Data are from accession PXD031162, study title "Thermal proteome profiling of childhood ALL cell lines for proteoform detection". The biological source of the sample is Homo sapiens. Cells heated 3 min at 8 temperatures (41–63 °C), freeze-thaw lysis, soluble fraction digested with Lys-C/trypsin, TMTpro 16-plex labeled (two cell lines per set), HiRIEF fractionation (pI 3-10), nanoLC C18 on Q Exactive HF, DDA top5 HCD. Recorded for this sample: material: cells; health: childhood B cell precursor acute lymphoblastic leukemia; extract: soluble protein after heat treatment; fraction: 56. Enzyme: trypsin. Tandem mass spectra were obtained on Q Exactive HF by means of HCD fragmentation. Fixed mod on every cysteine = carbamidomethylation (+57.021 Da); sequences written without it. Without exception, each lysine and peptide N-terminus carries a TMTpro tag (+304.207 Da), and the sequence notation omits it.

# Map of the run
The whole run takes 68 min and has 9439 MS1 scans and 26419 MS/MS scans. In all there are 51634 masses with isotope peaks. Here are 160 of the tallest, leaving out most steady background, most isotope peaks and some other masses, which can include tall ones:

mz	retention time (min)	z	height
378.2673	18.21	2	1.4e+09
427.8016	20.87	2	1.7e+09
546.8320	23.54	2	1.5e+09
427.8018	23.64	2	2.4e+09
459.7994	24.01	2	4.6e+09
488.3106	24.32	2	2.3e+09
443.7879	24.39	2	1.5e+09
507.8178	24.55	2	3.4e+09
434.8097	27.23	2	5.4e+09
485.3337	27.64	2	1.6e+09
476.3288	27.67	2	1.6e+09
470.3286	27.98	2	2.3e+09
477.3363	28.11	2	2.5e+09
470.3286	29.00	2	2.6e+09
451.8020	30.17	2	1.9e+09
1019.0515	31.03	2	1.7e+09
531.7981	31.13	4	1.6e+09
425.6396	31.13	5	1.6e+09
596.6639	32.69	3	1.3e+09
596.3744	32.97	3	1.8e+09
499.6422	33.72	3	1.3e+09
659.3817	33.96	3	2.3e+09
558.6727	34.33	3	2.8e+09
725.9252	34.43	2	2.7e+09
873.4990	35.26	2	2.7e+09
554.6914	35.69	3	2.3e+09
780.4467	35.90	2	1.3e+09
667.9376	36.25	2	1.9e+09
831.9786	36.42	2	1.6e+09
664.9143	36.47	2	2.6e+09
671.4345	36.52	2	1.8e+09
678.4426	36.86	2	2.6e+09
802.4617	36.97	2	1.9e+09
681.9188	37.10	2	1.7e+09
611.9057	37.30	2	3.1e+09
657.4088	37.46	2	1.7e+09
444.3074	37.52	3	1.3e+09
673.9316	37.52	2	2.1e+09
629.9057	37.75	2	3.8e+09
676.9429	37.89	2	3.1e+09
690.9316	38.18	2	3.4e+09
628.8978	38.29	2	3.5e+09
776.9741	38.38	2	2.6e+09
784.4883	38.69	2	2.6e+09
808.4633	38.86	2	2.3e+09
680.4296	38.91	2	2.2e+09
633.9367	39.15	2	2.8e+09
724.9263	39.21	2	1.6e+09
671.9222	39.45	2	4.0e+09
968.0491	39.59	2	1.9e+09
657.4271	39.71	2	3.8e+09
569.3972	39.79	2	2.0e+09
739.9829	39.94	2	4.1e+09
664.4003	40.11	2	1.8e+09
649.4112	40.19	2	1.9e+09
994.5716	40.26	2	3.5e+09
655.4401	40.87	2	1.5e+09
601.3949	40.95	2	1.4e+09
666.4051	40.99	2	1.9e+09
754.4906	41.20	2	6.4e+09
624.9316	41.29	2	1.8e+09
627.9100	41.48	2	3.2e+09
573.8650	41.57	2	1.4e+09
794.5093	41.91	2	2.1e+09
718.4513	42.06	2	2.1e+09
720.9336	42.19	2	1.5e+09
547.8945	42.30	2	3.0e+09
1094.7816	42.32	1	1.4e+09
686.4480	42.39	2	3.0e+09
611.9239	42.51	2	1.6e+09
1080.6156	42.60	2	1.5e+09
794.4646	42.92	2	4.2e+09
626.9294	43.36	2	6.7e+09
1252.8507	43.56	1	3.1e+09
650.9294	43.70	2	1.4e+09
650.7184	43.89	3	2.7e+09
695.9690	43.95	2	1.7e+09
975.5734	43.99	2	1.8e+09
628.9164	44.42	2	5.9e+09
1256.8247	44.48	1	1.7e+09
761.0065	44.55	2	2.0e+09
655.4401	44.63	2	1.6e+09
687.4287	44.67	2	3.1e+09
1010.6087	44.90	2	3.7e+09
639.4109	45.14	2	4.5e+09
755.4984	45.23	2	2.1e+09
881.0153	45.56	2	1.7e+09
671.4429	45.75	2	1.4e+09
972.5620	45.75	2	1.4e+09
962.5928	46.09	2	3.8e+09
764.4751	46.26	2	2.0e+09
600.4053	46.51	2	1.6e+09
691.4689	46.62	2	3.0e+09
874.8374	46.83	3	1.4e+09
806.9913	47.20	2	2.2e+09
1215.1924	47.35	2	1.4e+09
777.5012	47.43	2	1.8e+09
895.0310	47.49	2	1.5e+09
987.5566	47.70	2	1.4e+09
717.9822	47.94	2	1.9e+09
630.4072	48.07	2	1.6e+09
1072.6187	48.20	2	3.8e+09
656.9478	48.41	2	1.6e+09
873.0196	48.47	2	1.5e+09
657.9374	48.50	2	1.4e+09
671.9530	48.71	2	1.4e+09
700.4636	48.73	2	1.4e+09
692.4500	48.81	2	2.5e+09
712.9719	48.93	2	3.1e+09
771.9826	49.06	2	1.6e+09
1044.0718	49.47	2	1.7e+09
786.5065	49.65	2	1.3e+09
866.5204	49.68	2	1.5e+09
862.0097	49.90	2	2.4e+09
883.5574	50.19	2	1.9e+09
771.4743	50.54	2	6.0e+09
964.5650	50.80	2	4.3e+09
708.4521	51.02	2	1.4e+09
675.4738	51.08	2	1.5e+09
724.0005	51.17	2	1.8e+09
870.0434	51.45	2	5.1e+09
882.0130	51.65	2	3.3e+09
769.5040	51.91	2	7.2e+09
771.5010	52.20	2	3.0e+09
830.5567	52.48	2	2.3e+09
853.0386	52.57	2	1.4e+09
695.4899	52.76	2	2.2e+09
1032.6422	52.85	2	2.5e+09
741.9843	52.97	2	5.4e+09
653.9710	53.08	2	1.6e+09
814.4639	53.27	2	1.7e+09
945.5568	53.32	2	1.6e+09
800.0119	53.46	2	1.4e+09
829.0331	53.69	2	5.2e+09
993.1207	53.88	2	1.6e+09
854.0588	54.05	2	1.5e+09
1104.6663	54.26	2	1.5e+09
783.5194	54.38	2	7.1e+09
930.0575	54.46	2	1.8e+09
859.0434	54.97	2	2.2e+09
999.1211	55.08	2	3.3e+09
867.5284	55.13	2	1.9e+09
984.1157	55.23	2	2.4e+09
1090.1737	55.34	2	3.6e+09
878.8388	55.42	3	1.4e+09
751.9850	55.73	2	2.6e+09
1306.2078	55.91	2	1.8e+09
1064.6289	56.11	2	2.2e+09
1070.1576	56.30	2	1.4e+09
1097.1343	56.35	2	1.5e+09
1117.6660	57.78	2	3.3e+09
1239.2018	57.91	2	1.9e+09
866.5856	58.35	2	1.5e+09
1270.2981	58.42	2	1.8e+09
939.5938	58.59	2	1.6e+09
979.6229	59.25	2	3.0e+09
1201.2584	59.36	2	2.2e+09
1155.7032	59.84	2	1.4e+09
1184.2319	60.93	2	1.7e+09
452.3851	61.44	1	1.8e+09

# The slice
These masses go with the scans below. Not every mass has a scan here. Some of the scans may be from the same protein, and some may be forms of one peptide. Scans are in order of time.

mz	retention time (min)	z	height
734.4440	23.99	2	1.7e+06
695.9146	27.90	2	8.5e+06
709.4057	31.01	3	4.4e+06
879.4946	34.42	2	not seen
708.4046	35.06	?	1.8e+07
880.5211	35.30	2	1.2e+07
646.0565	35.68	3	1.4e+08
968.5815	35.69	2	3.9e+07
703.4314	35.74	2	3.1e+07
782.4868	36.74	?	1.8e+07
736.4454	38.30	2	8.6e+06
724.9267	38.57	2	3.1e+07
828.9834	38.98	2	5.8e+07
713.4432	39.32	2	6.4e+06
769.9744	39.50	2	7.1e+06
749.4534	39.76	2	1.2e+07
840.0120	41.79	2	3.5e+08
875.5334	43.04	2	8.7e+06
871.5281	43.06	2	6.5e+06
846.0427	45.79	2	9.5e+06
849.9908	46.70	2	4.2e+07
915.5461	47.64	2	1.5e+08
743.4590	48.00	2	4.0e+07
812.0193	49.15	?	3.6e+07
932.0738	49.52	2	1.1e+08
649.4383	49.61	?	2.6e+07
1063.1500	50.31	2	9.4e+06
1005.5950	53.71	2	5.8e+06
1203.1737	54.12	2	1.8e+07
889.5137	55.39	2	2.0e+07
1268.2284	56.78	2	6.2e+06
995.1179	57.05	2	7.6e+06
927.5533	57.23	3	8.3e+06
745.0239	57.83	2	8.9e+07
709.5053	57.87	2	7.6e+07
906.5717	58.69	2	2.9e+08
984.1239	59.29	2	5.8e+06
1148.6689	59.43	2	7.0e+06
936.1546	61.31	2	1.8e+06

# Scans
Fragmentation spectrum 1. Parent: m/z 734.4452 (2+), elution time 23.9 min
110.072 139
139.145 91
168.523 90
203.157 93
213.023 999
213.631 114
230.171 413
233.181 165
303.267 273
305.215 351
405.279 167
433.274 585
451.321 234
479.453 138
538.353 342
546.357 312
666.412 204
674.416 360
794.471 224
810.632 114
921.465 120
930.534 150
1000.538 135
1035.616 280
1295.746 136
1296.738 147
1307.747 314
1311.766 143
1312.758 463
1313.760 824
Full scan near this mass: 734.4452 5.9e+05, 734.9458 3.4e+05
Top candidate: QLQQQSK
Confidence: 99%
Also possible: none in contention
Peak identities:
y1+: 451.32
y2+: 538.35
y3+: 666.41
y4+: 794.47
y6+: 1035.62
b1+: 433.27
b2+: 546.36
b3+: 674.42
b5+: 930.53
b6-NH3+: 1000.54
a1+: 405.28
cleaved tag: 305.22

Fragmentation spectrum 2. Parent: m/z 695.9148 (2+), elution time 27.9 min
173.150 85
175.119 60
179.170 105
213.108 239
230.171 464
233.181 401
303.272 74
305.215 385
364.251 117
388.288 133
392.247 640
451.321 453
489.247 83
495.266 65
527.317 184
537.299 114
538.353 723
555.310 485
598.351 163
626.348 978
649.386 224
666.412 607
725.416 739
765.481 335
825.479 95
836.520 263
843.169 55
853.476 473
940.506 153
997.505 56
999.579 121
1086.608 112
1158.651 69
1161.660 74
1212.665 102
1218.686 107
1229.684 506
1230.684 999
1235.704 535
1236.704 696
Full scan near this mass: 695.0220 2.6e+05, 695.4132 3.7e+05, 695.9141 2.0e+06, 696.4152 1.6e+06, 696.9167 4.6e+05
Top candidate: SYAVQSK
Confidence: 99%
Also possible: none in contention
Peak identities:
y1+: 451.32
y2+: 538.35
y3+: 666.41
y4+: 765.48
y5+: 836.52
y6+: 999.58
b1+: 392.25
b2+: 555.31
b3+: 626.35
b4+: 725.42
b5+: 853.48
b6+: 940.51
y3-NH3+: 649.39
b2-H2O+: 537.30
a1+: 364.25
a2+: 527.32
a3+: 598.35
a5+: 825.48
cleaved tag: 305.22

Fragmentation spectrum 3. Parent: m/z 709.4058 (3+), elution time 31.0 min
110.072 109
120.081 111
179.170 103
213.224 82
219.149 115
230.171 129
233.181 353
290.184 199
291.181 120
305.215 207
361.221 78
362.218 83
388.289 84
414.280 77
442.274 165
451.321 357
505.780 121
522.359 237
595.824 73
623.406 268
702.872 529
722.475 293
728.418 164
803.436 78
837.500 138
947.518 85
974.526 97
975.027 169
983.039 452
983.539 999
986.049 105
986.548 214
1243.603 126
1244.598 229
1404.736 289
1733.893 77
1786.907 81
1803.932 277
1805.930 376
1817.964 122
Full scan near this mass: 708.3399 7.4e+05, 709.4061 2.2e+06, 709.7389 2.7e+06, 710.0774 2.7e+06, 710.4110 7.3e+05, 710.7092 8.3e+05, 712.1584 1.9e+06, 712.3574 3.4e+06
Top candidate: HFRPGQYVDVTAK
Confidence: 99%
Also possible: none in contention
Peak identities:
y1+: 451.32
y2+: 522.36
y3+: 623.41
y4+: 722.48
y5+: 837.50
b1+: 442.27
b7++: 595.82
b9+: 1404.74
b9++: 702.87
b3-NH3+: 728.42
b6-NH3++: 505.78
a1+: 414.28
immonium H: 110.07
immonium F: 120.08
cleaved tag: 305.22

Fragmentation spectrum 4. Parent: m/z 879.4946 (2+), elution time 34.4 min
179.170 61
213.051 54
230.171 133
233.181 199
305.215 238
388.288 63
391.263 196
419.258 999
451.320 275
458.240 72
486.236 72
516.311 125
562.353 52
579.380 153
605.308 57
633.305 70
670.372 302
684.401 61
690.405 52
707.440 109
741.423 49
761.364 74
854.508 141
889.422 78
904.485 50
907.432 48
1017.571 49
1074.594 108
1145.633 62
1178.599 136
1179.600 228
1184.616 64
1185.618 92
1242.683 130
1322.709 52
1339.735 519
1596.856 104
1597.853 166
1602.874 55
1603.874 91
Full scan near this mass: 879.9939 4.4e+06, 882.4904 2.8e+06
Top candidate: NPPAGYFQQK
Confidence: 99%
Also possible: none in contention
Peak identities:
y1+: 451.32
y2+: 579.38
y3+: 707.44
y4+: 854.51
y5+: 1017.57
y6+: 1074.59
y7+: 1145.63
y8+: 1242.68
y9+: 1339.74
y9++: 670.37
b1+: 419.26
b2+: 516.31
b4+: 684.40
b5+: 741.42
b6+: 904.49
y2-NH3+: 562.35
y3-NH3+: 690.41
y9-NH3+: 1322.71
a1+: 391.26
int. PPAGY: 486.24
int. PPAGYF: 633.31
cleaved tag: 305.22

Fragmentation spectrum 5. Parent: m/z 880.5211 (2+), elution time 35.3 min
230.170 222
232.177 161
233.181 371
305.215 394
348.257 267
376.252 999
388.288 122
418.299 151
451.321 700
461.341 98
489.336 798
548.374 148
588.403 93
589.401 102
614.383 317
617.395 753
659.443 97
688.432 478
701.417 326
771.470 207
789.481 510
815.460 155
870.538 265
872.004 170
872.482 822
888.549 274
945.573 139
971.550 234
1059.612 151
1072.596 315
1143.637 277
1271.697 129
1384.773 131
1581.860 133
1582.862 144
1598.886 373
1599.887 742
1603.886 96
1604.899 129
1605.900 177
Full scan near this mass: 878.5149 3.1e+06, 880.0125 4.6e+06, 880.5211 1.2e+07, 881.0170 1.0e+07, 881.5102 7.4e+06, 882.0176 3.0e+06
Top candidate: ALQATVGNSYK
Confidence: 90%
Also possible: none in contention
Peak identities:
y1+: 451.32
y2+: 614.38
y3+: 701.42
y4+: 815.46
y5+: 872.48
y6+: 971.55
y7+: 1072.60
y8+: 1143.64
y9+: 1271.70
y10+: 1384.77
b1+: 376.25
b2+: 489.34
b3+: 617.40
b4+: 688.43
b5+: 789.48
b6+: 888.55
b7+: 945.57
b8+: 1059.61
b5-H2O+: 771.47
b6-H2O+: 870.54
a1+: 348.26
a2+: 461.34
a3+: 589.40
precursor-NH3++: 872.00
cleaved tag: 305.22

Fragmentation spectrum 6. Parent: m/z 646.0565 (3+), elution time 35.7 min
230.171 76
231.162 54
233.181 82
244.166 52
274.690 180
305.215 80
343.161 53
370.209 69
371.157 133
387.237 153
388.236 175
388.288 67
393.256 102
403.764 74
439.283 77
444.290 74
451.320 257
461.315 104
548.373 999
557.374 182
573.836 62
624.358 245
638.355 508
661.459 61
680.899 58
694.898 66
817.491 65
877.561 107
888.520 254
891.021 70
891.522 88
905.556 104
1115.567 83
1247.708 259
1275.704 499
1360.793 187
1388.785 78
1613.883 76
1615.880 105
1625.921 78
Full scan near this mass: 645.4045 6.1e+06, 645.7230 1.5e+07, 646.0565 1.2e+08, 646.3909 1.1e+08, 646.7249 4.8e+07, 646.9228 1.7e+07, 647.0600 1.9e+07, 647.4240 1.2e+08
Top candidate: RIPYAPSGEIPK
Confidence: 99%
Also possible: none in contention
Peak identities:
y1+: 451.32
y2+: 548.37
y2++: 274.69
y3+: 661.46
b1+: 461.32
b1++: 231.16
b5+: 905.56
b8++: 573.84
b9+: 1275.70
b9++: 638.36
b10+: 1388.79
b10++: 694.90
y4-NH3++: 387.24
y9-H2O+: 1247.71
y9-H2O++: 624.36
b2-NH3+: 557.37
b4-NH3+: 817.49
b5-NH3+: 888.52
a5+: 877.56
a10+: 1360.79
int. PSGE: 371.16
cleaved tag: 305.22

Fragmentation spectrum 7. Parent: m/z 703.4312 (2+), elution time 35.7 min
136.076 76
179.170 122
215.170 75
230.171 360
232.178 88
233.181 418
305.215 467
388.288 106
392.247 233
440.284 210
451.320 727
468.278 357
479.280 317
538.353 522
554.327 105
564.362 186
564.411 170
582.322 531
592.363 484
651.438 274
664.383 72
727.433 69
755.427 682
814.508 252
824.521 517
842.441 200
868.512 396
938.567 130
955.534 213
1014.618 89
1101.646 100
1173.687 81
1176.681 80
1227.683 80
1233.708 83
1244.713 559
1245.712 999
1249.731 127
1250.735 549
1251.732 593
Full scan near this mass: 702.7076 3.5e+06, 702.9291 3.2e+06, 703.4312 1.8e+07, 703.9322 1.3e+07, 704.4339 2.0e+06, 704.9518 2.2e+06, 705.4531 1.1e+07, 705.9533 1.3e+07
Top candidate: SSIYISK
Confidence: 99%
Also possible: none in contention
Peak identities:
y1+: 451.32
y2+: 538.35
y3+: 651.44
y4+: 814.51
y6+: 1014.62
b1+: 392.25
b2+: 479.28
b3+: 592.36
b4+: 755.43
b5+: 868.51
a4+: 727.43
immonium Y: 136.08
cleaved tag: 305.22

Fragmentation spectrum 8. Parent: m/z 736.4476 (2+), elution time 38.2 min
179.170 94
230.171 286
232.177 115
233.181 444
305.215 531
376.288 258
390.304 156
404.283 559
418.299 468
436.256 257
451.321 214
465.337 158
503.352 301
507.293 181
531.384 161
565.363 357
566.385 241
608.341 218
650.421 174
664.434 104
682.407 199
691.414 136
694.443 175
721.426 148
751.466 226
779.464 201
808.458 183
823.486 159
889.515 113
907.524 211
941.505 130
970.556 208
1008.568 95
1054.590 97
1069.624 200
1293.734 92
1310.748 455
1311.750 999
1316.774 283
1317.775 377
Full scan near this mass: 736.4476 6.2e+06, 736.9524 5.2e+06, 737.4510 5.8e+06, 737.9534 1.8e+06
Top candidate: MATLSVGGK
Confidence: 99%
Also possible: none in contention
Peak identities:
y1+: 451.32
y3+: 565.36
y4+: 664.43
y5+: 751.47
b1+: 436.26
b2+: 507.29
b3+: 608.34
b4+: 721.43
b5+: 808.46
b6+: 907.52
b6-H2O+: 889.52
cleaved tag: 305.22

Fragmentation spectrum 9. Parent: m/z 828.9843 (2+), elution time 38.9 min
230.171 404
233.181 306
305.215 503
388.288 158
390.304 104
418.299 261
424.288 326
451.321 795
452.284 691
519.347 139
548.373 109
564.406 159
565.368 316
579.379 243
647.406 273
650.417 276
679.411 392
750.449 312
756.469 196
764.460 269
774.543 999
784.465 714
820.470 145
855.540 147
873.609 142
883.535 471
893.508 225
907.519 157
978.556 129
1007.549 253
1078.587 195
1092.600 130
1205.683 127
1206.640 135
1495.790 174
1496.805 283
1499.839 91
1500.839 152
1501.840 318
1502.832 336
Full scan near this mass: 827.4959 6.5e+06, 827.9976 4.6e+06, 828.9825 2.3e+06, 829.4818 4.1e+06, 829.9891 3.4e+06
Top candidate: FLNAE(me)NAQK
Confidence: 90%
Also possible: none in contention
Peak identities:
y1+: 451.32
y2+: 579.38
y3+: 650.42
y4+: 764.46
y5+: 907.52
y6+: 978.56
y7+: 1092.60
y8+: 1205.68
b1+: 452.28
b2+: 565.37
b3+: 679.41
b4+: 750.45
b5+: 893.51
b6+: 1007.55
b7+: 1078.59
b8+: 1206.64
a1+: 424.29
precursor-NH3++: 820.47
cleaved tag: 305.22

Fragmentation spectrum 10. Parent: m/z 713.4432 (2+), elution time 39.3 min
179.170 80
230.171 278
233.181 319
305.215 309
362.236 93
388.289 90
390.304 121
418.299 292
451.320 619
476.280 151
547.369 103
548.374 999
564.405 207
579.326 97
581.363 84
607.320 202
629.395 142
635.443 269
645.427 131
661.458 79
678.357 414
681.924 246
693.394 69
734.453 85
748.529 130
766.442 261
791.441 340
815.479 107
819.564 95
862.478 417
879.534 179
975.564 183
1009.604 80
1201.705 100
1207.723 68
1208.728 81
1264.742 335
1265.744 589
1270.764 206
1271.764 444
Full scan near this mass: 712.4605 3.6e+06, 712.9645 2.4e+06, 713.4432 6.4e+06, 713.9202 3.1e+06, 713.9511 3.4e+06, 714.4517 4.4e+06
Top candidate: GNMALAIK
Confidence: 99%
Also possible: none in contention
Peak identities:
y1+: 451.32
y2+: 564.41
y3+: 635.44
y4+: 748.53
y5+: 819.56
b1+: 362.24
b2+: 476.28
b3+: 607.32
b4+: 678.36
b5+: 791.44
b6+: 862.48
b7+: 975.56
a3+: 579.33
cleaved tag: 305.22

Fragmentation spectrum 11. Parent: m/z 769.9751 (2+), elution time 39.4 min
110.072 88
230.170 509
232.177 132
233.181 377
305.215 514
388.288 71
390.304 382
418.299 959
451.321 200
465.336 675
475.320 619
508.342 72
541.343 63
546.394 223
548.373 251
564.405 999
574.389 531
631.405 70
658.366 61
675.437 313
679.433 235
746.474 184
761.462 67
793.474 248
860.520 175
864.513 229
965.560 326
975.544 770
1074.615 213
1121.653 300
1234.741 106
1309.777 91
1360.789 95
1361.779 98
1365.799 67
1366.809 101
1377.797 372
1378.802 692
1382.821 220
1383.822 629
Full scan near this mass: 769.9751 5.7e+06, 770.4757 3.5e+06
Top candidate: unknown

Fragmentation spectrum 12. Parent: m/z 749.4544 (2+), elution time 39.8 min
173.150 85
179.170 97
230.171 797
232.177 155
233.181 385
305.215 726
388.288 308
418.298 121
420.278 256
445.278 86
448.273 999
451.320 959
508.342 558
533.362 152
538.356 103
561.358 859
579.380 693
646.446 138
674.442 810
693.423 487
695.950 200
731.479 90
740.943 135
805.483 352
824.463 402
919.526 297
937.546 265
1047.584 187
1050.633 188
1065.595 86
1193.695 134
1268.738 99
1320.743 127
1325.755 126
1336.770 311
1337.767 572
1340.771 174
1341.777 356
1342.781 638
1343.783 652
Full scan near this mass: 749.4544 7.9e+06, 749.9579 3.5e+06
Top candidate: E(me)LLMNQK
Confidence: 90%
Also possible: none in contention
Peak identities:
y1+: 451.32
y2+: 579.38
y3+: 693.42
y4+: 824.46
y5+: 937.55
y6+: 1050.63
b1+: 448.27
b2+: 561.36
b3+: 674.44
b4+: 805.48
b5+: 919.53
b6+: 1047.58
a1+: 420.28
a2+: 533.36
a3+: 646.45
precursor-NH3++: 740.94
cleaved tag: 305.22

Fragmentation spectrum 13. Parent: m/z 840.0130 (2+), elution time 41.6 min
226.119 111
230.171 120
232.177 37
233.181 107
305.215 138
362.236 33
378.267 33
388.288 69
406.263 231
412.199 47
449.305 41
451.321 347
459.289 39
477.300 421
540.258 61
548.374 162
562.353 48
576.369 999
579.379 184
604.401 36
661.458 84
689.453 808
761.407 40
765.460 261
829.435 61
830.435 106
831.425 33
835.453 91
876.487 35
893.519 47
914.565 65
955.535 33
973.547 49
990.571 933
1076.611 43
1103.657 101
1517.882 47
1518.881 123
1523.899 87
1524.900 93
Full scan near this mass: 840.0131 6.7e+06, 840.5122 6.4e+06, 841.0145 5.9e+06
Top candidate: TAVIPQWQK
Confidence: 99%
Also possible: none in contention
Peak identities:
y1+: 451.32
y2+: 579.38
y3+: 765.46
y4+: 893.52
y5+: 990.57
y6+: 1103.66
b1+: 406.26
b2+: 477.30
b3+: 576.37
b4+: 689.45
b6+: 914.57
y2-NH3+: 562.35
y4-NH3+: 876.49
y5-NH3+: 973.55
b2-H2O+: 459.29
a1+: 378.27
a2+: 449.31
a3+: 548.37
a4+: 661.46
int. PQ: 226.12
int. PQW: 412.20
int. PQWQ: 540.26
cleaved tag: 305.22

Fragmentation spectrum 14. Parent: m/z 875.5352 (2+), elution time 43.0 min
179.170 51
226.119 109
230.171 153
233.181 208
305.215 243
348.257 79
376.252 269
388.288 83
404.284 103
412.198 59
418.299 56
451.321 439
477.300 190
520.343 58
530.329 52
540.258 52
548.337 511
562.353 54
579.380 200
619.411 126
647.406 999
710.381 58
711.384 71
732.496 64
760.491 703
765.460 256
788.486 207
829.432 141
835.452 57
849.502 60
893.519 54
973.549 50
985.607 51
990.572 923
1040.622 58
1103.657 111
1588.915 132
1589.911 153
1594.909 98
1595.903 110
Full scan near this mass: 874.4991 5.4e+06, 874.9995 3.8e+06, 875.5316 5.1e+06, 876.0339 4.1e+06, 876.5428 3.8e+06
Against scan 13, the neutral mass is about 71.04 Da heavier. Recurring here: scan 13's y1+, y2+, y3+, y4+, y5+ and y6+. Shifted by that mass: scan 13's b1+ to 477.30 (b2+ here), b2+ to 548.34 (b3+ here), b3+ to 647.41 (b4+ here), b4+ to 760.49 (b5+ here), b6+ to 985.61 (b7+ here).
Top candidate: ATAVIPQWQK
Confidence: 99%
Also possible: none in contention
Peak identities:
y1+: 451.32
y2+: 579.38
y3+: 765.46
y4+: 893.52
y5+: 990.57
y6+: 1103.66
b1+: 376.25
b2+: 477.30
b3+: 548.34
b4+: 647.41
b5+: 760.49
b7+: 985.61
y2-NH3+: 562.35
y5-NH3+: 973.55
b3-H2O+: 530.33
a1+: 348.26
a3+: 520.34
a4+: 619.41
a5+: 732.50
int. PQ: 226.12
int. PQW: 412.20
int. PQWQ: 540.26
cleaved tag: 305.22

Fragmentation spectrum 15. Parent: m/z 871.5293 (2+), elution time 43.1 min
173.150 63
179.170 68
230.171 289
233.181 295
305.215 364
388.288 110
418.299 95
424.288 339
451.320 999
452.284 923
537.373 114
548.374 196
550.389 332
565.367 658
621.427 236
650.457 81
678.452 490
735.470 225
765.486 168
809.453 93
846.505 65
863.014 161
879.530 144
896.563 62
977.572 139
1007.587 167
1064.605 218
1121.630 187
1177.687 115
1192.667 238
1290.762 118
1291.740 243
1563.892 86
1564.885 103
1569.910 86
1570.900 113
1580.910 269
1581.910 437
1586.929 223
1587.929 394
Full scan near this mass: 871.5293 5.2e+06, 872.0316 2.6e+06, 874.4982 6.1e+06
Top candidate: FLLSNQNAVK
Confidence: 99%
Also possible: none in contention
Peak identities:
y1+: 451.32
y2+: 550.39
y3+: 621.43
y4+: 735.47
y6+: 977.57
y7+: 1064.61
y8+: 1177.69
y9+: 1290.76
b1+: 452.28
b2+: 565.37
b3+: 678.45
b4+: 765.49
b5+: 879.53
b6+: 1007.59
b7+: 1121.63
b8+: 1192.67
b9+: 1291.74
y5-NH3+: 846.51
a1+: 424.29
a2+: 537.37
a3+: 650.46
precursor-NH3++: 863.01
cleaved tag: 305.22

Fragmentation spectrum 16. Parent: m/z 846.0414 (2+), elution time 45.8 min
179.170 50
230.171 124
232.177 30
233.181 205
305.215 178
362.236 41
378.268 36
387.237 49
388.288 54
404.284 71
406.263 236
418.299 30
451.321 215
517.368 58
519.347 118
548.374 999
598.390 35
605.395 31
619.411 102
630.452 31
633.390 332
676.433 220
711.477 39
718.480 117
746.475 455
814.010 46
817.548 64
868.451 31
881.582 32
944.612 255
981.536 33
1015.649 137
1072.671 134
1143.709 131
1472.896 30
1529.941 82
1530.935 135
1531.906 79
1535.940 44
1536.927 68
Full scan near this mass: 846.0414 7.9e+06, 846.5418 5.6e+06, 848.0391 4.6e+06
Top candidate: TLNLVVAGAPK
Confidence: 99%
Also possible: none in contention
Peak identities:
y1+: 451.32
y2+: 548.37
y3+: 619.41
y4+: 676.43
b1+: 406.26
b2+: 519.35
b3+: 633.39
b4+: 746.48
b6+: 944.61
b7+: 1015.65
b8+: 1072.67
b9+: 1143.71
a1+: 378.27
a3+: 605.40
a4+: 718.48
cleaved tag: 305.22

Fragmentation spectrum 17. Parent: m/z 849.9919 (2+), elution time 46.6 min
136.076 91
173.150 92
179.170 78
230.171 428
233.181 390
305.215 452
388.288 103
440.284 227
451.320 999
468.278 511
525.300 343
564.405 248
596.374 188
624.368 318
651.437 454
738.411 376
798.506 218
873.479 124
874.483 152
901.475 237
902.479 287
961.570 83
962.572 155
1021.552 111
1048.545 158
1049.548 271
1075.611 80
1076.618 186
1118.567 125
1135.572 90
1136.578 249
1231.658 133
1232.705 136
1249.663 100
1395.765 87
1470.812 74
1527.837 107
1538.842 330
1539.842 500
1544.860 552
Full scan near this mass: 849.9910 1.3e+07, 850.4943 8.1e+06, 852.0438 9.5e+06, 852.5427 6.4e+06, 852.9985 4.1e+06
Top candidate: YGVNYFSIK
Confidence: 99%
Also possible: none in contention
Peak identities:
y1+: 451.32
y2+: 564.41
y3+: 651.44
y4+: 798.51
y5+: 961.57
y6+: 1075.61
b1+: 468.28
b2+: 525.30
b3+: 624.37
b4+: 738.41
b5+: 901.48
b6+: 1048.55
b7+: 1135.57
a1+: 440.28
a3+: 596.37
a5+: 873.48
immonium Y: 136.08
cleaved tag: 305.22

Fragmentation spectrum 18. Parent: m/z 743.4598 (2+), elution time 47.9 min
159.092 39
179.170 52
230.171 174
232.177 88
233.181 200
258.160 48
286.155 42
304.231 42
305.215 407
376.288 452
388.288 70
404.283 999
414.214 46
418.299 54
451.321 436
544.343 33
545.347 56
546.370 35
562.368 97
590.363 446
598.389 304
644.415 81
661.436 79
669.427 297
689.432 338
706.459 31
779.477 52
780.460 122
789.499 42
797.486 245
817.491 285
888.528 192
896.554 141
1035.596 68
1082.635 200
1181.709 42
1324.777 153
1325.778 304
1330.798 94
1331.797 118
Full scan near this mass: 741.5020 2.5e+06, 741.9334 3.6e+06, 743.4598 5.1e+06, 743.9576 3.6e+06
Top candidate: VWVQAFK
Confidence: 99%
Also possible: none in contention
Peak identities:
y1+: 451.32
y2+: 598.39
y3+: 669.43
y4+: 797.49
y5+: 896.55
y6+: 1082.64
b1+: 404.28
b2+: 590.36
b3+: 689.43
b4+: 817.49
b5+: 888.53
b6+: 1035.60
y4-H2O+: 779.48
y4-NH3+: 780.46
a1+: 376.29
a2+: 562.37
a3+: 661.44
a4+: 789.50
int. WV-CO: 258.16
int. WV: 286.16
int. WVQ: 414.21
immonium W: 159.09
cleaved tag: 305.22

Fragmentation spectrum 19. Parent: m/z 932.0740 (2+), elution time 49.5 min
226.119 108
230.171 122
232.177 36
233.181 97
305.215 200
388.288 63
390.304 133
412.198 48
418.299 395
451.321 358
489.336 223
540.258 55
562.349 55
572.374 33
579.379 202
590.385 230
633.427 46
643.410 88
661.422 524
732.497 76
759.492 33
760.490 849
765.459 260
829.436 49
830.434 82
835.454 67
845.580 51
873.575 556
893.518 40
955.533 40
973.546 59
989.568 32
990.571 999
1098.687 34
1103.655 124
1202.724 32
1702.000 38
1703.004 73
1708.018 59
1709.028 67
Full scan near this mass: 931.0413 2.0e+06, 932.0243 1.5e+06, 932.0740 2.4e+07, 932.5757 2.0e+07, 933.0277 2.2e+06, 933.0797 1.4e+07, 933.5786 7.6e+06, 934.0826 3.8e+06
Compared with scan 14, the neutral mass is about 113.08 Da heavier. Recurring here: that scan's y1+, y2+, y3+, y4+, y5+ and y6+. Shifted by that mass: that scan's b1+ to 489.34 (b2+ here), b2+ to 590.39 (b3+ here), b3+ to 661.42 (b4+ here), b4+ to 760.49 (b5+ here), b5+ to 873.58 (b6+ here).
Top candidate: LATAVIPQWQK
Confidence: 99%
Also possible: none in contention
Peak identities:
y1+: 451.32
y2+: 579.38
y3+: 765.46
y4+: 893.52
y5+: 990.57
y6+: 1103.66
y7+: 1202.72
b1+: 418.30
b2+: 489.34
b3+: 590.39
b4+: 661.42
b5+: 760.49
b6+: 873.58
b8+: 1098.69
y2-NH3+: 562.35
y5-NH3+: 973.55
b3-H2O+: 572.37
b4-H2O+: 643.41
a1+: 390.30
a4+: 633.43
a5+: 732.50
a6+: 845.58
int. PQ: 226.12
int. PQW: 412.20
int. PQWQ: 540.26
cleaved tag: 305.22

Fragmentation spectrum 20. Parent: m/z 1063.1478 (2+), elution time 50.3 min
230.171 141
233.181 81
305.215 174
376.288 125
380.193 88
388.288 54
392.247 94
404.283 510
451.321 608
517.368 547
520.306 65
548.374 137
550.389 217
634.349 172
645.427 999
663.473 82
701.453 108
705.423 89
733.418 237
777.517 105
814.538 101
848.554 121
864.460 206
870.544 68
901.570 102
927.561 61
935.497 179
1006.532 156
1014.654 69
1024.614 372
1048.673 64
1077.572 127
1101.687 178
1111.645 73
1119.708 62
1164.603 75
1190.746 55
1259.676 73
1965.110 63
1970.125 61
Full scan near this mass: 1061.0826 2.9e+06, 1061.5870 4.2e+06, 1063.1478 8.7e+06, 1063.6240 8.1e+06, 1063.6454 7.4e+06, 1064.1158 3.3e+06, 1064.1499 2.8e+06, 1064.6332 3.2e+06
Top candidate: VLPSISLSPGPQPPK
Confidence: 99%
Also possible: none in contention
Peak identities:
y1+: 451.32
y2+: 548.37
y3+: 645.43
y5+: 870.54
y6+: 927.56
y7+: 1024.61
y8+: 1111.65
b1+: 404.28
b2+: 517.37
b4+: 701.45
b5+: 814.54
b6+: 901.57
b7+: 1014.65
b8+: 1101.69
a1+: 376.29
int. PGPQ: 380.19
cleaved tag: 305.22
Likely also present: SQNVMAAASIANIVK, charge 2, m/z 1063.13; its peaks: b2+ 520.31, y2+ 550.39, b3+ 634.35, y3+ 663.47, b4+ 733.42, y4+ 777.52, y5+ 848.55, b5+ 864.46, b6+ 935.50, b7+ 1006.53, y7+ 1048.67, b8+ 1077.57, y8+ 1119.71, b9+ 1164.60, y9+ 1190.75

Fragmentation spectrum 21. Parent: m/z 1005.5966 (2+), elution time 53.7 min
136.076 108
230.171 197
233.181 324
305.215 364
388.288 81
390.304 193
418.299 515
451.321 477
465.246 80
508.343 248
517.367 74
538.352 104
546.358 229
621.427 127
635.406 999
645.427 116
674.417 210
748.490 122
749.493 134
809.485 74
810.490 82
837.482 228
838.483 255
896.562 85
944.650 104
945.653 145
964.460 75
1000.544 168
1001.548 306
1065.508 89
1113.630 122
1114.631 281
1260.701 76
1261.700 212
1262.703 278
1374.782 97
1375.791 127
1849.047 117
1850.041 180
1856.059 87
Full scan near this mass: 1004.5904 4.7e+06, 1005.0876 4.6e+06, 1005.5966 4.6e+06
Top candidate: LQQYYIFIPSK with an M+2 precursor
Confidence: 99%
Also possible: none in contention
Peak identities:
y1+: 451.32
y2+: 538.35
y3+: 635.41
y4+: 748.49
b1+: 418.30
b2+: 546.36
b3+: 674.42
b4+: 837.48
b5+: 1000.54
b6+: 1113.63
b7+: 1260.70
a1+: 390.30
a4+: 809.49
immonium Y: 136.08
cleaved tag: 305.22
y4+ M+1: 749.49
a4+ M+1: 810.49
b4+ M+1: 838.48
b5+ M+1: 1001.55
b6+ M+1: 1114.63
b7+ M+1: 1261.70
b7+ M+2: 1262.70

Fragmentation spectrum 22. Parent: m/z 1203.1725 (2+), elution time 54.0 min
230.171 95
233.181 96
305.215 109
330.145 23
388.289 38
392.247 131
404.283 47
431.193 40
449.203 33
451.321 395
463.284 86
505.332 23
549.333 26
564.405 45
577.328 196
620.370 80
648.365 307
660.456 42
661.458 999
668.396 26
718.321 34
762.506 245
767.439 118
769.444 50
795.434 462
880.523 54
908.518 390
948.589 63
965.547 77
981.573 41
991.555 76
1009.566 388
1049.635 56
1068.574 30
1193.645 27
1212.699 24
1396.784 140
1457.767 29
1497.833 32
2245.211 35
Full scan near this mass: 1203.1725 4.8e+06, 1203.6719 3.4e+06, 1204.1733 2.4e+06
Top candidate: SANAFLTPSYTWTPLK
Confidence: 99%
Also possible: none in contention
Peak identities:
y1+: 451.32
y2+: 564.41
y3+: 661.46
y4+: 762.51
y5+: 948.59
y6+: 1049.64
y7+: 1212.70
y9+: 1396.78
y10+: 1497.83
b1+: 392.25
b2+: 463.28
b3+: 577.33
b4+: 648.37
b5+: 795.43
b6+: 908.52
b7+: 1009.57
b9+: 1193.65
b11+: 1457.77
b7-H2O+: 991.56
a3+: 549.33
a4+: 620.37
a5+: 767.44
a6+: 880.52
a7+: 981.57
int. TPSY: 449.20
cleaved tag: 305.22

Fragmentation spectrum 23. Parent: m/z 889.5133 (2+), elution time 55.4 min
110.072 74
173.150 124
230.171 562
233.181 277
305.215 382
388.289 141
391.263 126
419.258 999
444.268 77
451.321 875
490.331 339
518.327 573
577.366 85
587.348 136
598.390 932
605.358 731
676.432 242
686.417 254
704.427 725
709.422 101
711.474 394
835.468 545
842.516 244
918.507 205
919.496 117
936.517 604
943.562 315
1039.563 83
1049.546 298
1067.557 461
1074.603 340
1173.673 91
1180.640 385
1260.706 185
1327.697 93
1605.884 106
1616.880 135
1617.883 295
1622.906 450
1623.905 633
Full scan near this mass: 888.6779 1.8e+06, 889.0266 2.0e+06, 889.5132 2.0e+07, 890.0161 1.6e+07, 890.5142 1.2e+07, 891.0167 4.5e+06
Top candidate: NVSVMTMIFK
Confidence: 99%
Also possible: none in contention
Peak identities:
y1+: 451.32
y2+: 598.39
y3+: 711.47
y4+: 842.52
y5+: 943.56
y6+: 1074.60
y7+: 1173.67
y8+: 1260.71
b1+: 419.26
b2+: 518.33
b3+: 605.36
b4+: 704.43
b5+: 835.47
b6+: 936.52
b7+: 1067.56
b8+: 1180.64
b4-H2O+: 686.42
b6-H2O+: 918.51
b6-NH3+: 919.50
b7-H2O+: 1049.55
a1+: 391.26
a2+: 490.33
a3+: 577.37
a4+: 676.43
a7+: 1039.56
cleaved tag: 305.22

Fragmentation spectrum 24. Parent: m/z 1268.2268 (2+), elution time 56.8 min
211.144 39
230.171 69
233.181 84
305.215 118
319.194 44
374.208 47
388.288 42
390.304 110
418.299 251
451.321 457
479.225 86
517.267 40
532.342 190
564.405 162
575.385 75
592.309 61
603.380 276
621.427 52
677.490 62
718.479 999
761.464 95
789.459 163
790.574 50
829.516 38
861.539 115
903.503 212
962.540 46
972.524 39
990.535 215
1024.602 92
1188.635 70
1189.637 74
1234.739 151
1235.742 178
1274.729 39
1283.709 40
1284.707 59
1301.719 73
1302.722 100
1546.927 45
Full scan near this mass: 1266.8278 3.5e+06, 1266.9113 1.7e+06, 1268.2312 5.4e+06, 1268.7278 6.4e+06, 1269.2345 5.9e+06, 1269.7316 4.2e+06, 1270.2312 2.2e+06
Top candidate: INAWNSPTLPIYE(me)PGLK
Confidence: 90%
Also possible: none in contention
Peak identities:
y1+: 451.32
y2+: 564.41
y3+: 621.43
y4+: 718.48
y5+: 861.54
y6+: 1024.60
y8+: 1234.74
b1+: 418.30
b2+: 532.34
b3+: 603.38
b4+: 789.46
b5+: 903.50
b6+: 990.54
b8+: 1188.64
b9+: 1301.72
b6-H2O+: 972.52
b9-H2O+: 1283.71
a1+: 390.30
a3+: 575.39
a4+: 761.46
a6+: 962.54
int. LP: 211.14
int. PIY: 374.21
int. PIYE(me): 517.27
cleaved tag: 305.22
b8+ M+1: 1189.64
y8+ M+1: 1235.74
b9-H2O+ M+1: 1284.71
b9+ M+1: 1302.72

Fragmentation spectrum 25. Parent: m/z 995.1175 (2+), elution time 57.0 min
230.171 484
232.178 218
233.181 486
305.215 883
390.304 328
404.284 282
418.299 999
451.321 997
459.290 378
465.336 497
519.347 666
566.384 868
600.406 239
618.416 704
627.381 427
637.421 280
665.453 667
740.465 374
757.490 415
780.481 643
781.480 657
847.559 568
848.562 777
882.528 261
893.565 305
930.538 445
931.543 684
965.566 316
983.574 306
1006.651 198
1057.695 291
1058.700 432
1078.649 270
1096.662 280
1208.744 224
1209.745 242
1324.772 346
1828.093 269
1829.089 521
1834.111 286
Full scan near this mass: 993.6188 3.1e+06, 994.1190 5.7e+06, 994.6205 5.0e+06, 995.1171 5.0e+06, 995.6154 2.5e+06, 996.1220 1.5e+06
Top candidate: not identified

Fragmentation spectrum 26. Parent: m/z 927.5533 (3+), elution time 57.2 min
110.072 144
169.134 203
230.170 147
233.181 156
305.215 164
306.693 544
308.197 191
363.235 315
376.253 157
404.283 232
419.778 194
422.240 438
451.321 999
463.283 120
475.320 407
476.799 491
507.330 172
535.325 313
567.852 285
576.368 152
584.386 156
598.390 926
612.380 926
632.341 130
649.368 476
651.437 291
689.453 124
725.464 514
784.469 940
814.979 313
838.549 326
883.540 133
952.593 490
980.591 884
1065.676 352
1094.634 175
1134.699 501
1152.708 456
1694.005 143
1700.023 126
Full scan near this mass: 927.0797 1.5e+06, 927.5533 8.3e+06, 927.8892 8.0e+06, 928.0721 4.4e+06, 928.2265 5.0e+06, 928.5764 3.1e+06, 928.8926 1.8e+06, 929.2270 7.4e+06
Top candidate: VAHILNISPPLNLNPVWFK
Confidence: 99%
Also possible: none in contention
Peak identities:
y1+: 451.32
y2+: 598.39
y3+: 784.47
y4+: 883.54
y5+: 980.59
y6+: 1094.63
y11++: 814.98
b1+: 404.28
b2+: 475.32
b3+: 612.38
b3++: 306.69
b4+: 725.46
b4++: 363.24
b5+: 838.55
b5++: 419.78
b6+: 952.59
b6++: 476.80
b7+: 1065.68
b8+: 1152.71
b8-H2O+: 1134.70
b8-H2O++: 567.85
a3+: 584.39
int. PPL: 308.20
int. PPLN: 422.24
int. PPLNL: 535.33
int. PPLNLN: 649.37
immonium H: 110.07
cleaved tag: 305.22

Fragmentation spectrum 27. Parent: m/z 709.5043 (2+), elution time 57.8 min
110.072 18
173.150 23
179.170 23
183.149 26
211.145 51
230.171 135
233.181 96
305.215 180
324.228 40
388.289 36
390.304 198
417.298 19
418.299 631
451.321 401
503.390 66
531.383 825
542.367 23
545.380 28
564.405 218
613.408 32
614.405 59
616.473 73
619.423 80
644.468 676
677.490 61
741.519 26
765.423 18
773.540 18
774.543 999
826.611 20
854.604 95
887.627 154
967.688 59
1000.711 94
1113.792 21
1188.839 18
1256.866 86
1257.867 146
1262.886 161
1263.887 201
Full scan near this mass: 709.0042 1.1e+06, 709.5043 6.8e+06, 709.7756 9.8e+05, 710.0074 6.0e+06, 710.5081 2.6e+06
Top candidate: LLLPLLK
Confidence: 99%
Also possible: none in contention
Peak identities:
y1+: 451.32
y2+: 564.41
y3+: 677.49
y4+: 774.54
y5+: 887.63
y6+: 1000.71
b1+: 418.30
b2+: 531.38
b3+: 644.47
b4+: 741.52
b5+: 854.60
b6+: 967.69
a1+: 390.30
a2+: 503.39
a3+: 616.47
a5+: 826.61
int. LP-CO: 183.15
int. LP: 211.15
int. LLP: 324.23
cleaved tag: 305.22

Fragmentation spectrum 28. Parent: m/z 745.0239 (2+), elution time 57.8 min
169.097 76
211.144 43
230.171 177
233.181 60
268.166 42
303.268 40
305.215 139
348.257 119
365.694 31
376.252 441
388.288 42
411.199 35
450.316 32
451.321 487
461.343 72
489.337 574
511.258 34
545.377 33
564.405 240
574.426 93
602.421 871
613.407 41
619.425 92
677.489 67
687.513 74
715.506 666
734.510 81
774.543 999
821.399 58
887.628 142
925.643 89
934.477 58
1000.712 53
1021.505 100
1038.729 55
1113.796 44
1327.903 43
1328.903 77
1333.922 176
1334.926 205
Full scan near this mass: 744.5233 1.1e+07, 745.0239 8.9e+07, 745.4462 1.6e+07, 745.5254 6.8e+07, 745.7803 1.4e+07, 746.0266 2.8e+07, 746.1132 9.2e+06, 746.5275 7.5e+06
Relative to scan 27, the neutral mass is about 71.04 Da heavier. Shared peaks include that scan's y1+, y2+, y3+, y4+, y5+ and y6+. Moved by the same mass: scan 27's b1+ to 489.34 (b2+ here), b2+ to 602.42 (b3+ here), b3+ to 715.51 (b4+ here), b5+ to 925.64 (b6+ here), b6+ to 1038.73 (b7+ here).
Top candidate: ALLLPLLK
Confidence: 99%
Also possible: none in contention
Peak identities:
y1+: 451.32
y2+: 564.41
y3+: 677.49
y4+: 774.54
y5+: 887.63
y6+: 1000.71
y7+: 1113.80
b1+: 376.25
b2+: 489.34
b3+: 602.42
b4+: 715.51
b6+: 925.64
b7+: 1038.73
a1+: 348.26
a2+: 461.34
a3+: 574.43
a4+: 687.51
int. LP: 211.14
cleaved tag: 305.22

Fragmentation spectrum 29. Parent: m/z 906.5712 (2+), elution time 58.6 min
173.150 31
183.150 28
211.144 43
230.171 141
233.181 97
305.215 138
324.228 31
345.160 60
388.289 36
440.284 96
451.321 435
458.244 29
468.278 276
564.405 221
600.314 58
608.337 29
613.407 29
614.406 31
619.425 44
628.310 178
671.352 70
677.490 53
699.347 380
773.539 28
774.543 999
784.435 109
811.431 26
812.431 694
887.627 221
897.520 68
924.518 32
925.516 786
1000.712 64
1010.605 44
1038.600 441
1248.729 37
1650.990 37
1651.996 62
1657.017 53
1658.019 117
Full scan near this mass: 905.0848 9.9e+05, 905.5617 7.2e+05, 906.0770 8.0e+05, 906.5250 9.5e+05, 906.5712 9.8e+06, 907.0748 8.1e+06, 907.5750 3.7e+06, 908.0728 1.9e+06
Against scan 28, this peptide measures about 323.09 Da heavier. Shared peaks include scan 28's y1+, y2+, y3+, y4+, y5+ and y6+. Shifted by that mass: scan 28's b1+ to 699.35 (b3+ here), b2+ to 812.43 (b4+ here), b3+ to 925.52 (b5+ here), b4+ to 1038.60 (b6+ here), b6+ to 1248.73 (b8+ here).
Top candidate: YCALLLPLLK
Confidence: 99%
Also possible: none in contention
Peak identities:
y1+: 451.32
y2+: 564.41
y3+: 677.49
y4+: 774.54
y5+: 887.63
y6+: 1000.71
b1+: 468.28
b2+: 628.31
b3+: 699.35
b4+: 812.43
b5+: 925.52
b6+: 1038.60
b8+: 1248.73
a1+: 440.28
a2+: 600.31
a3+: 671.35
a4+: 784.44
a5+: 897.52
a6+: 1010.61
int. LP-CO: 183.15
int. LP: 211.14
int. LLP: 324.23
int. CAL: 345.16
int. CALL: 458.24
cleaved tag: 305.22

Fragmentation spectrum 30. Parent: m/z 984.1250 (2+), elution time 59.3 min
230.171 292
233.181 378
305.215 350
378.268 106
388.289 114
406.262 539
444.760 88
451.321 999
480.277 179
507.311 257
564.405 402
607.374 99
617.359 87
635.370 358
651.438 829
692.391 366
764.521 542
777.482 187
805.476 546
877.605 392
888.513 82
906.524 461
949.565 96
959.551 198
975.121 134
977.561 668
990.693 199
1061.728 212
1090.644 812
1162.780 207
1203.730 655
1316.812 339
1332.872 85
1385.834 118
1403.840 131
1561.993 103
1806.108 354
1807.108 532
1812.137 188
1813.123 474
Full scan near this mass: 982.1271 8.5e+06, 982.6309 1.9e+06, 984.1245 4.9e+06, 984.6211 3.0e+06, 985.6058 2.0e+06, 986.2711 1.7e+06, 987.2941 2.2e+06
Top candidate: TTQGLTALLLSLK
Confidence: 99%
Also possible: none in contention
Peak identities:
y1+: 451.32
y2+: 564.41
y3+: 651.44
y4+: 764.52
y5+: 877.61
y6+: 990.69
y7+: 1061.73
y8+: 1162.78
y10+: 1332.87
y12+: 1561.99
b1+: 406.26
b2+: 507.31
b3+: 635.37
b4+: 692.39
b5+: 805.48
b6+: 906.52
b7+: 977.56
b8+: 1090.64
b9+: 1203.73
b10+: 1316.81
b11+: 1403.84
b3-H2O+: 617.36
b6-H2O+: 888.51
b7-H2O+: 959.55
b11-H2O+: 1385.83
a1+: 378.27
a3+: 607.37
a5+: 777.48
a7+: 949.57
precursor-H2O++: 975.12
cleaved tag: 305.22

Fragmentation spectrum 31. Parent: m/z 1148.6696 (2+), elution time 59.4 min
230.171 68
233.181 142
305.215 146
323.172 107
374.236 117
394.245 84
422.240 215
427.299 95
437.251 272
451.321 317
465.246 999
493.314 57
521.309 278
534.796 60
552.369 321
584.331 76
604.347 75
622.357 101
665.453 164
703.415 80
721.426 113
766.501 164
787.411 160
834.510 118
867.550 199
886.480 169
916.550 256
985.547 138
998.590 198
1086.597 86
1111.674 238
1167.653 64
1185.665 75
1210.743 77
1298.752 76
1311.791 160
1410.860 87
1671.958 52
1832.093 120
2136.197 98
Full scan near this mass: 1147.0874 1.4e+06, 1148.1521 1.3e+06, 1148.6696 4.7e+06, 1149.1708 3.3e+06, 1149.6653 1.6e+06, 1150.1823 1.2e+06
Top candidate: CPPQVVTVLMTTLTK
Confidence: 99%
Also possible: none in contention
Peak identities:
y1+: 451.32
y2+: 552.37
y3+: 665.45
y4+: 766.50
y5+: 867.55
y6+: 998.59
y7+: 1111.67
y8+: 1210.74
y9+: 1311.79
y10+: 1410.86
y14+: 1832.09
y14++: 916.55
b1+: 465.25
b4+: 787.41
b5+: 886.48
b6+: 985.55
b7+: 1086.60
b8+: 1185.67
b9+: 1298.75
b8-H2O+: 1167.65
a1+: 437.25
int. PPQ: 323.17
int. PPQV: 422.24
int. PPQVV: 521.31
int. PPQVVT: 622.36
cleaved tag: 305.22

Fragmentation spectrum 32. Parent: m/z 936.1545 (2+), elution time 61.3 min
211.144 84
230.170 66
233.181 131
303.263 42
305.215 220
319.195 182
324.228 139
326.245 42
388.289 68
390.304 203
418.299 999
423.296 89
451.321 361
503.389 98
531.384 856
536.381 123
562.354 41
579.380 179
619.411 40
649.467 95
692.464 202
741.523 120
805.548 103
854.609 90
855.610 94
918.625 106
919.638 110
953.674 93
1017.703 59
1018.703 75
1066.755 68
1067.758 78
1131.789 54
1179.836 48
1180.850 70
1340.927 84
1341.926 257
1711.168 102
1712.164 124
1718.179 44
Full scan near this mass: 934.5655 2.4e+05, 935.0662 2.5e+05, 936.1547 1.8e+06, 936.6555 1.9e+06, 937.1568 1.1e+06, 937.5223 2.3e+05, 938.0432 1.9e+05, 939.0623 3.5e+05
Top candidate: LIPIIVLLLQK
Confidence: 99%
Also possible: none in contention
Peak identities:
y1+: 451.32
y2+: 579.38
y3+: 692.46
y4+: 805.55
y5+: 918.63
y6+: 1017.70
y9+: 1340.93
b1+: 418.30
b2+: 531.38
b4+: 741.52
b5+: 854.61
b6+: 953.67
b7+: 1066.76
b8+: 1179.84
y2-NH3+: 562.35
a1+: 390.30
a2+: 503.39
int. IP: 211.14
int. IPI: 324.23
int. IIV: 326.25
int. PIIV: 423.30
int. PIIVL: 536.38
int. PIIVLL: 649.47
cleaved tag: 305.22
b5+ M+1: 855.61
y6+ M+1: 1018.70
b7+ M+1: 1067.76

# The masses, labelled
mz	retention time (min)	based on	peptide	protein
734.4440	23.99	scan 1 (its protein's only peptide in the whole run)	QLQQQSK	HDAC7 (rests on one peptide)
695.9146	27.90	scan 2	SYAVQSK	MSN
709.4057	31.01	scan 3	HFRPGQYVDVTAK	MRPL3
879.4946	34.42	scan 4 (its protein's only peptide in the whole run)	NPPAGYFQQK	DENND2D (rests on one peptide)
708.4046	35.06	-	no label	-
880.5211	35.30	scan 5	ALQATVGNSYK	LAMP1
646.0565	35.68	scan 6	RIPYAPSGEIPK	UGDH
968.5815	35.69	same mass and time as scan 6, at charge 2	RIPYAPSGEIPK	UGDH
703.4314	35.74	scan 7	SSIYISK	UGDH
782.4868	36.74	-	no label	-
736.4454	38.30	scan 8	MATLSVGGK	MRPL3
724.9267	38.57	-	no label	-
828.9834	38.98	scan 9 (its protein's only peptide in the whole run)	FLNAE(me)NAQK	RANBP1 (rests on one peptide)
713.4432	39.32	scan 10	GNMALAIK	HSDL2
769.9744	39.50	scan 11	no label	-
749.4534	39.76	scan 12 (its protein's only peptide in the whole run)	E(me)LLMNQK	FAM107B (rests on one peptide)
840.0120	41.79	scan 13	TAVIPQWQK	AARS1
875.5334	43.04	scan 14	ATAVIPQWQK	AARS1
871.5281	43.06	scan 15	FLLSNQNAVK	DLGAP5
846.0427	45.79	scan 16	TLNLVVAGAPK	PNPT1
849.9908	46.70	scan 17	YGVNYFSIK	MSN
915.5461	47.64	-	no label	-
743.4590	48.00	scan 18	VWVQAFK	LAMP1
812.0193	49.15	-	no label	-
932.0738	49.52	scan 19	LATAVIPQWQK	AARS1
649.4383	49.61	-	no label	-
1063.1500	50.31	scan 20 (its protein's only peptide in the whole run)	VLPSISLSPGPQPPK	RAD9A (rests on one peptide)
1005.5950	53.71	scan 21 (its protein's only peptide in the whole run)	LQQYYIFIPSK with an M+2 precursor	DDX47 (rests on one peptide)
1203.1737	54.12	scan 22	SANAFLTPSYTWTPLK	DLGAP5
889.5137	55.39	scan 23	NVSVMTMIFK	EIF2B5
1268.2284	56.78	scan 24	INAWNSPTLPIYE(me)PGLK	UGDH
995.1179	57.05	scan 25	no label	-
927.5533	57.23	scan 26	VAHILNISPPLNLNPVWFK	HSDL2
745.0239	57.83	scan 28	ALLLPLLK	EIF2B5
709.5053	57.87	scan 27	LLLPLLK	EIF2B5 (or a close relative)
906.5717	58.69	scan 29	YCALLLPLLK	EIF2B5
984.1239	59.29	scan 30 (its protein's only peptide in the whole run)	TTQGLTALLLSLK	VPS45 (rests on one peptide)
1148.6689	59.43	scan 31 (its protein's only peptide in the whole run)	CPPQVVTVLMTTLTK	AP5Z1 (rests on one peptide)
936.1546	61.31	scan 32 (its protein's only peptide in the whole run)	LIPIIVLLLQK	MYO1G (rests on one peptide)

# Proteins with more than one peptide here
- Scans 2 and 17: 2 peptides of Moesin (MSN, P26038). These scans cover residues 127-133 and 201-209 of its 577 residues.
- Scans 3 and 8: 2 peptides of Large ribosomal subunit protein uL3m (MRPL3, P09001). These scans cover residues 142-150 and 197-209 of its 348 residues.
- Scans 5 and 18: 2 peptides of Lysosome-associated membrane glycoprotein 1 (LAMP1, P11279). These scans cover residues 327-337 and 357-363 of its 417 residues.
- Scans 6, 7 and 24: 3 peptides of UDP-glucose 6-dehydrogenase (UGDH, O60701). These scans cover residues 42-58, 349-355 and 470-481 of its 494 residues.
- Scans 10 and 26: 2 peptides of Hydroxysteroid dehydrogenase-like protein 2 (HSDL2, Q6YN16). These scans cover residues 145-163 and 399-406 of its 418 residues.
- Scans 13, 14 and 19: 3 peptides of Alanine--tRNA ligase, cytoplasmic (AARS1, P49588). These scans cover residues 802-812 of its 968 residues.
- Scans 15 and 22: 2 peptides of Disks large-associated protein 5 (DLGAP5, Q15398). These scans cover residues 130-139 and 332-347 of its 846 residues.
- Scans 23, 27, 28 and 29: 4 peptides of Translation initiation factor eIF2B subunit epsilon (EIF2B5, Q13144). These scans cover residues 177-186 and 617-626 of its 721 residues. 1 of the peptides could also come from a close relative.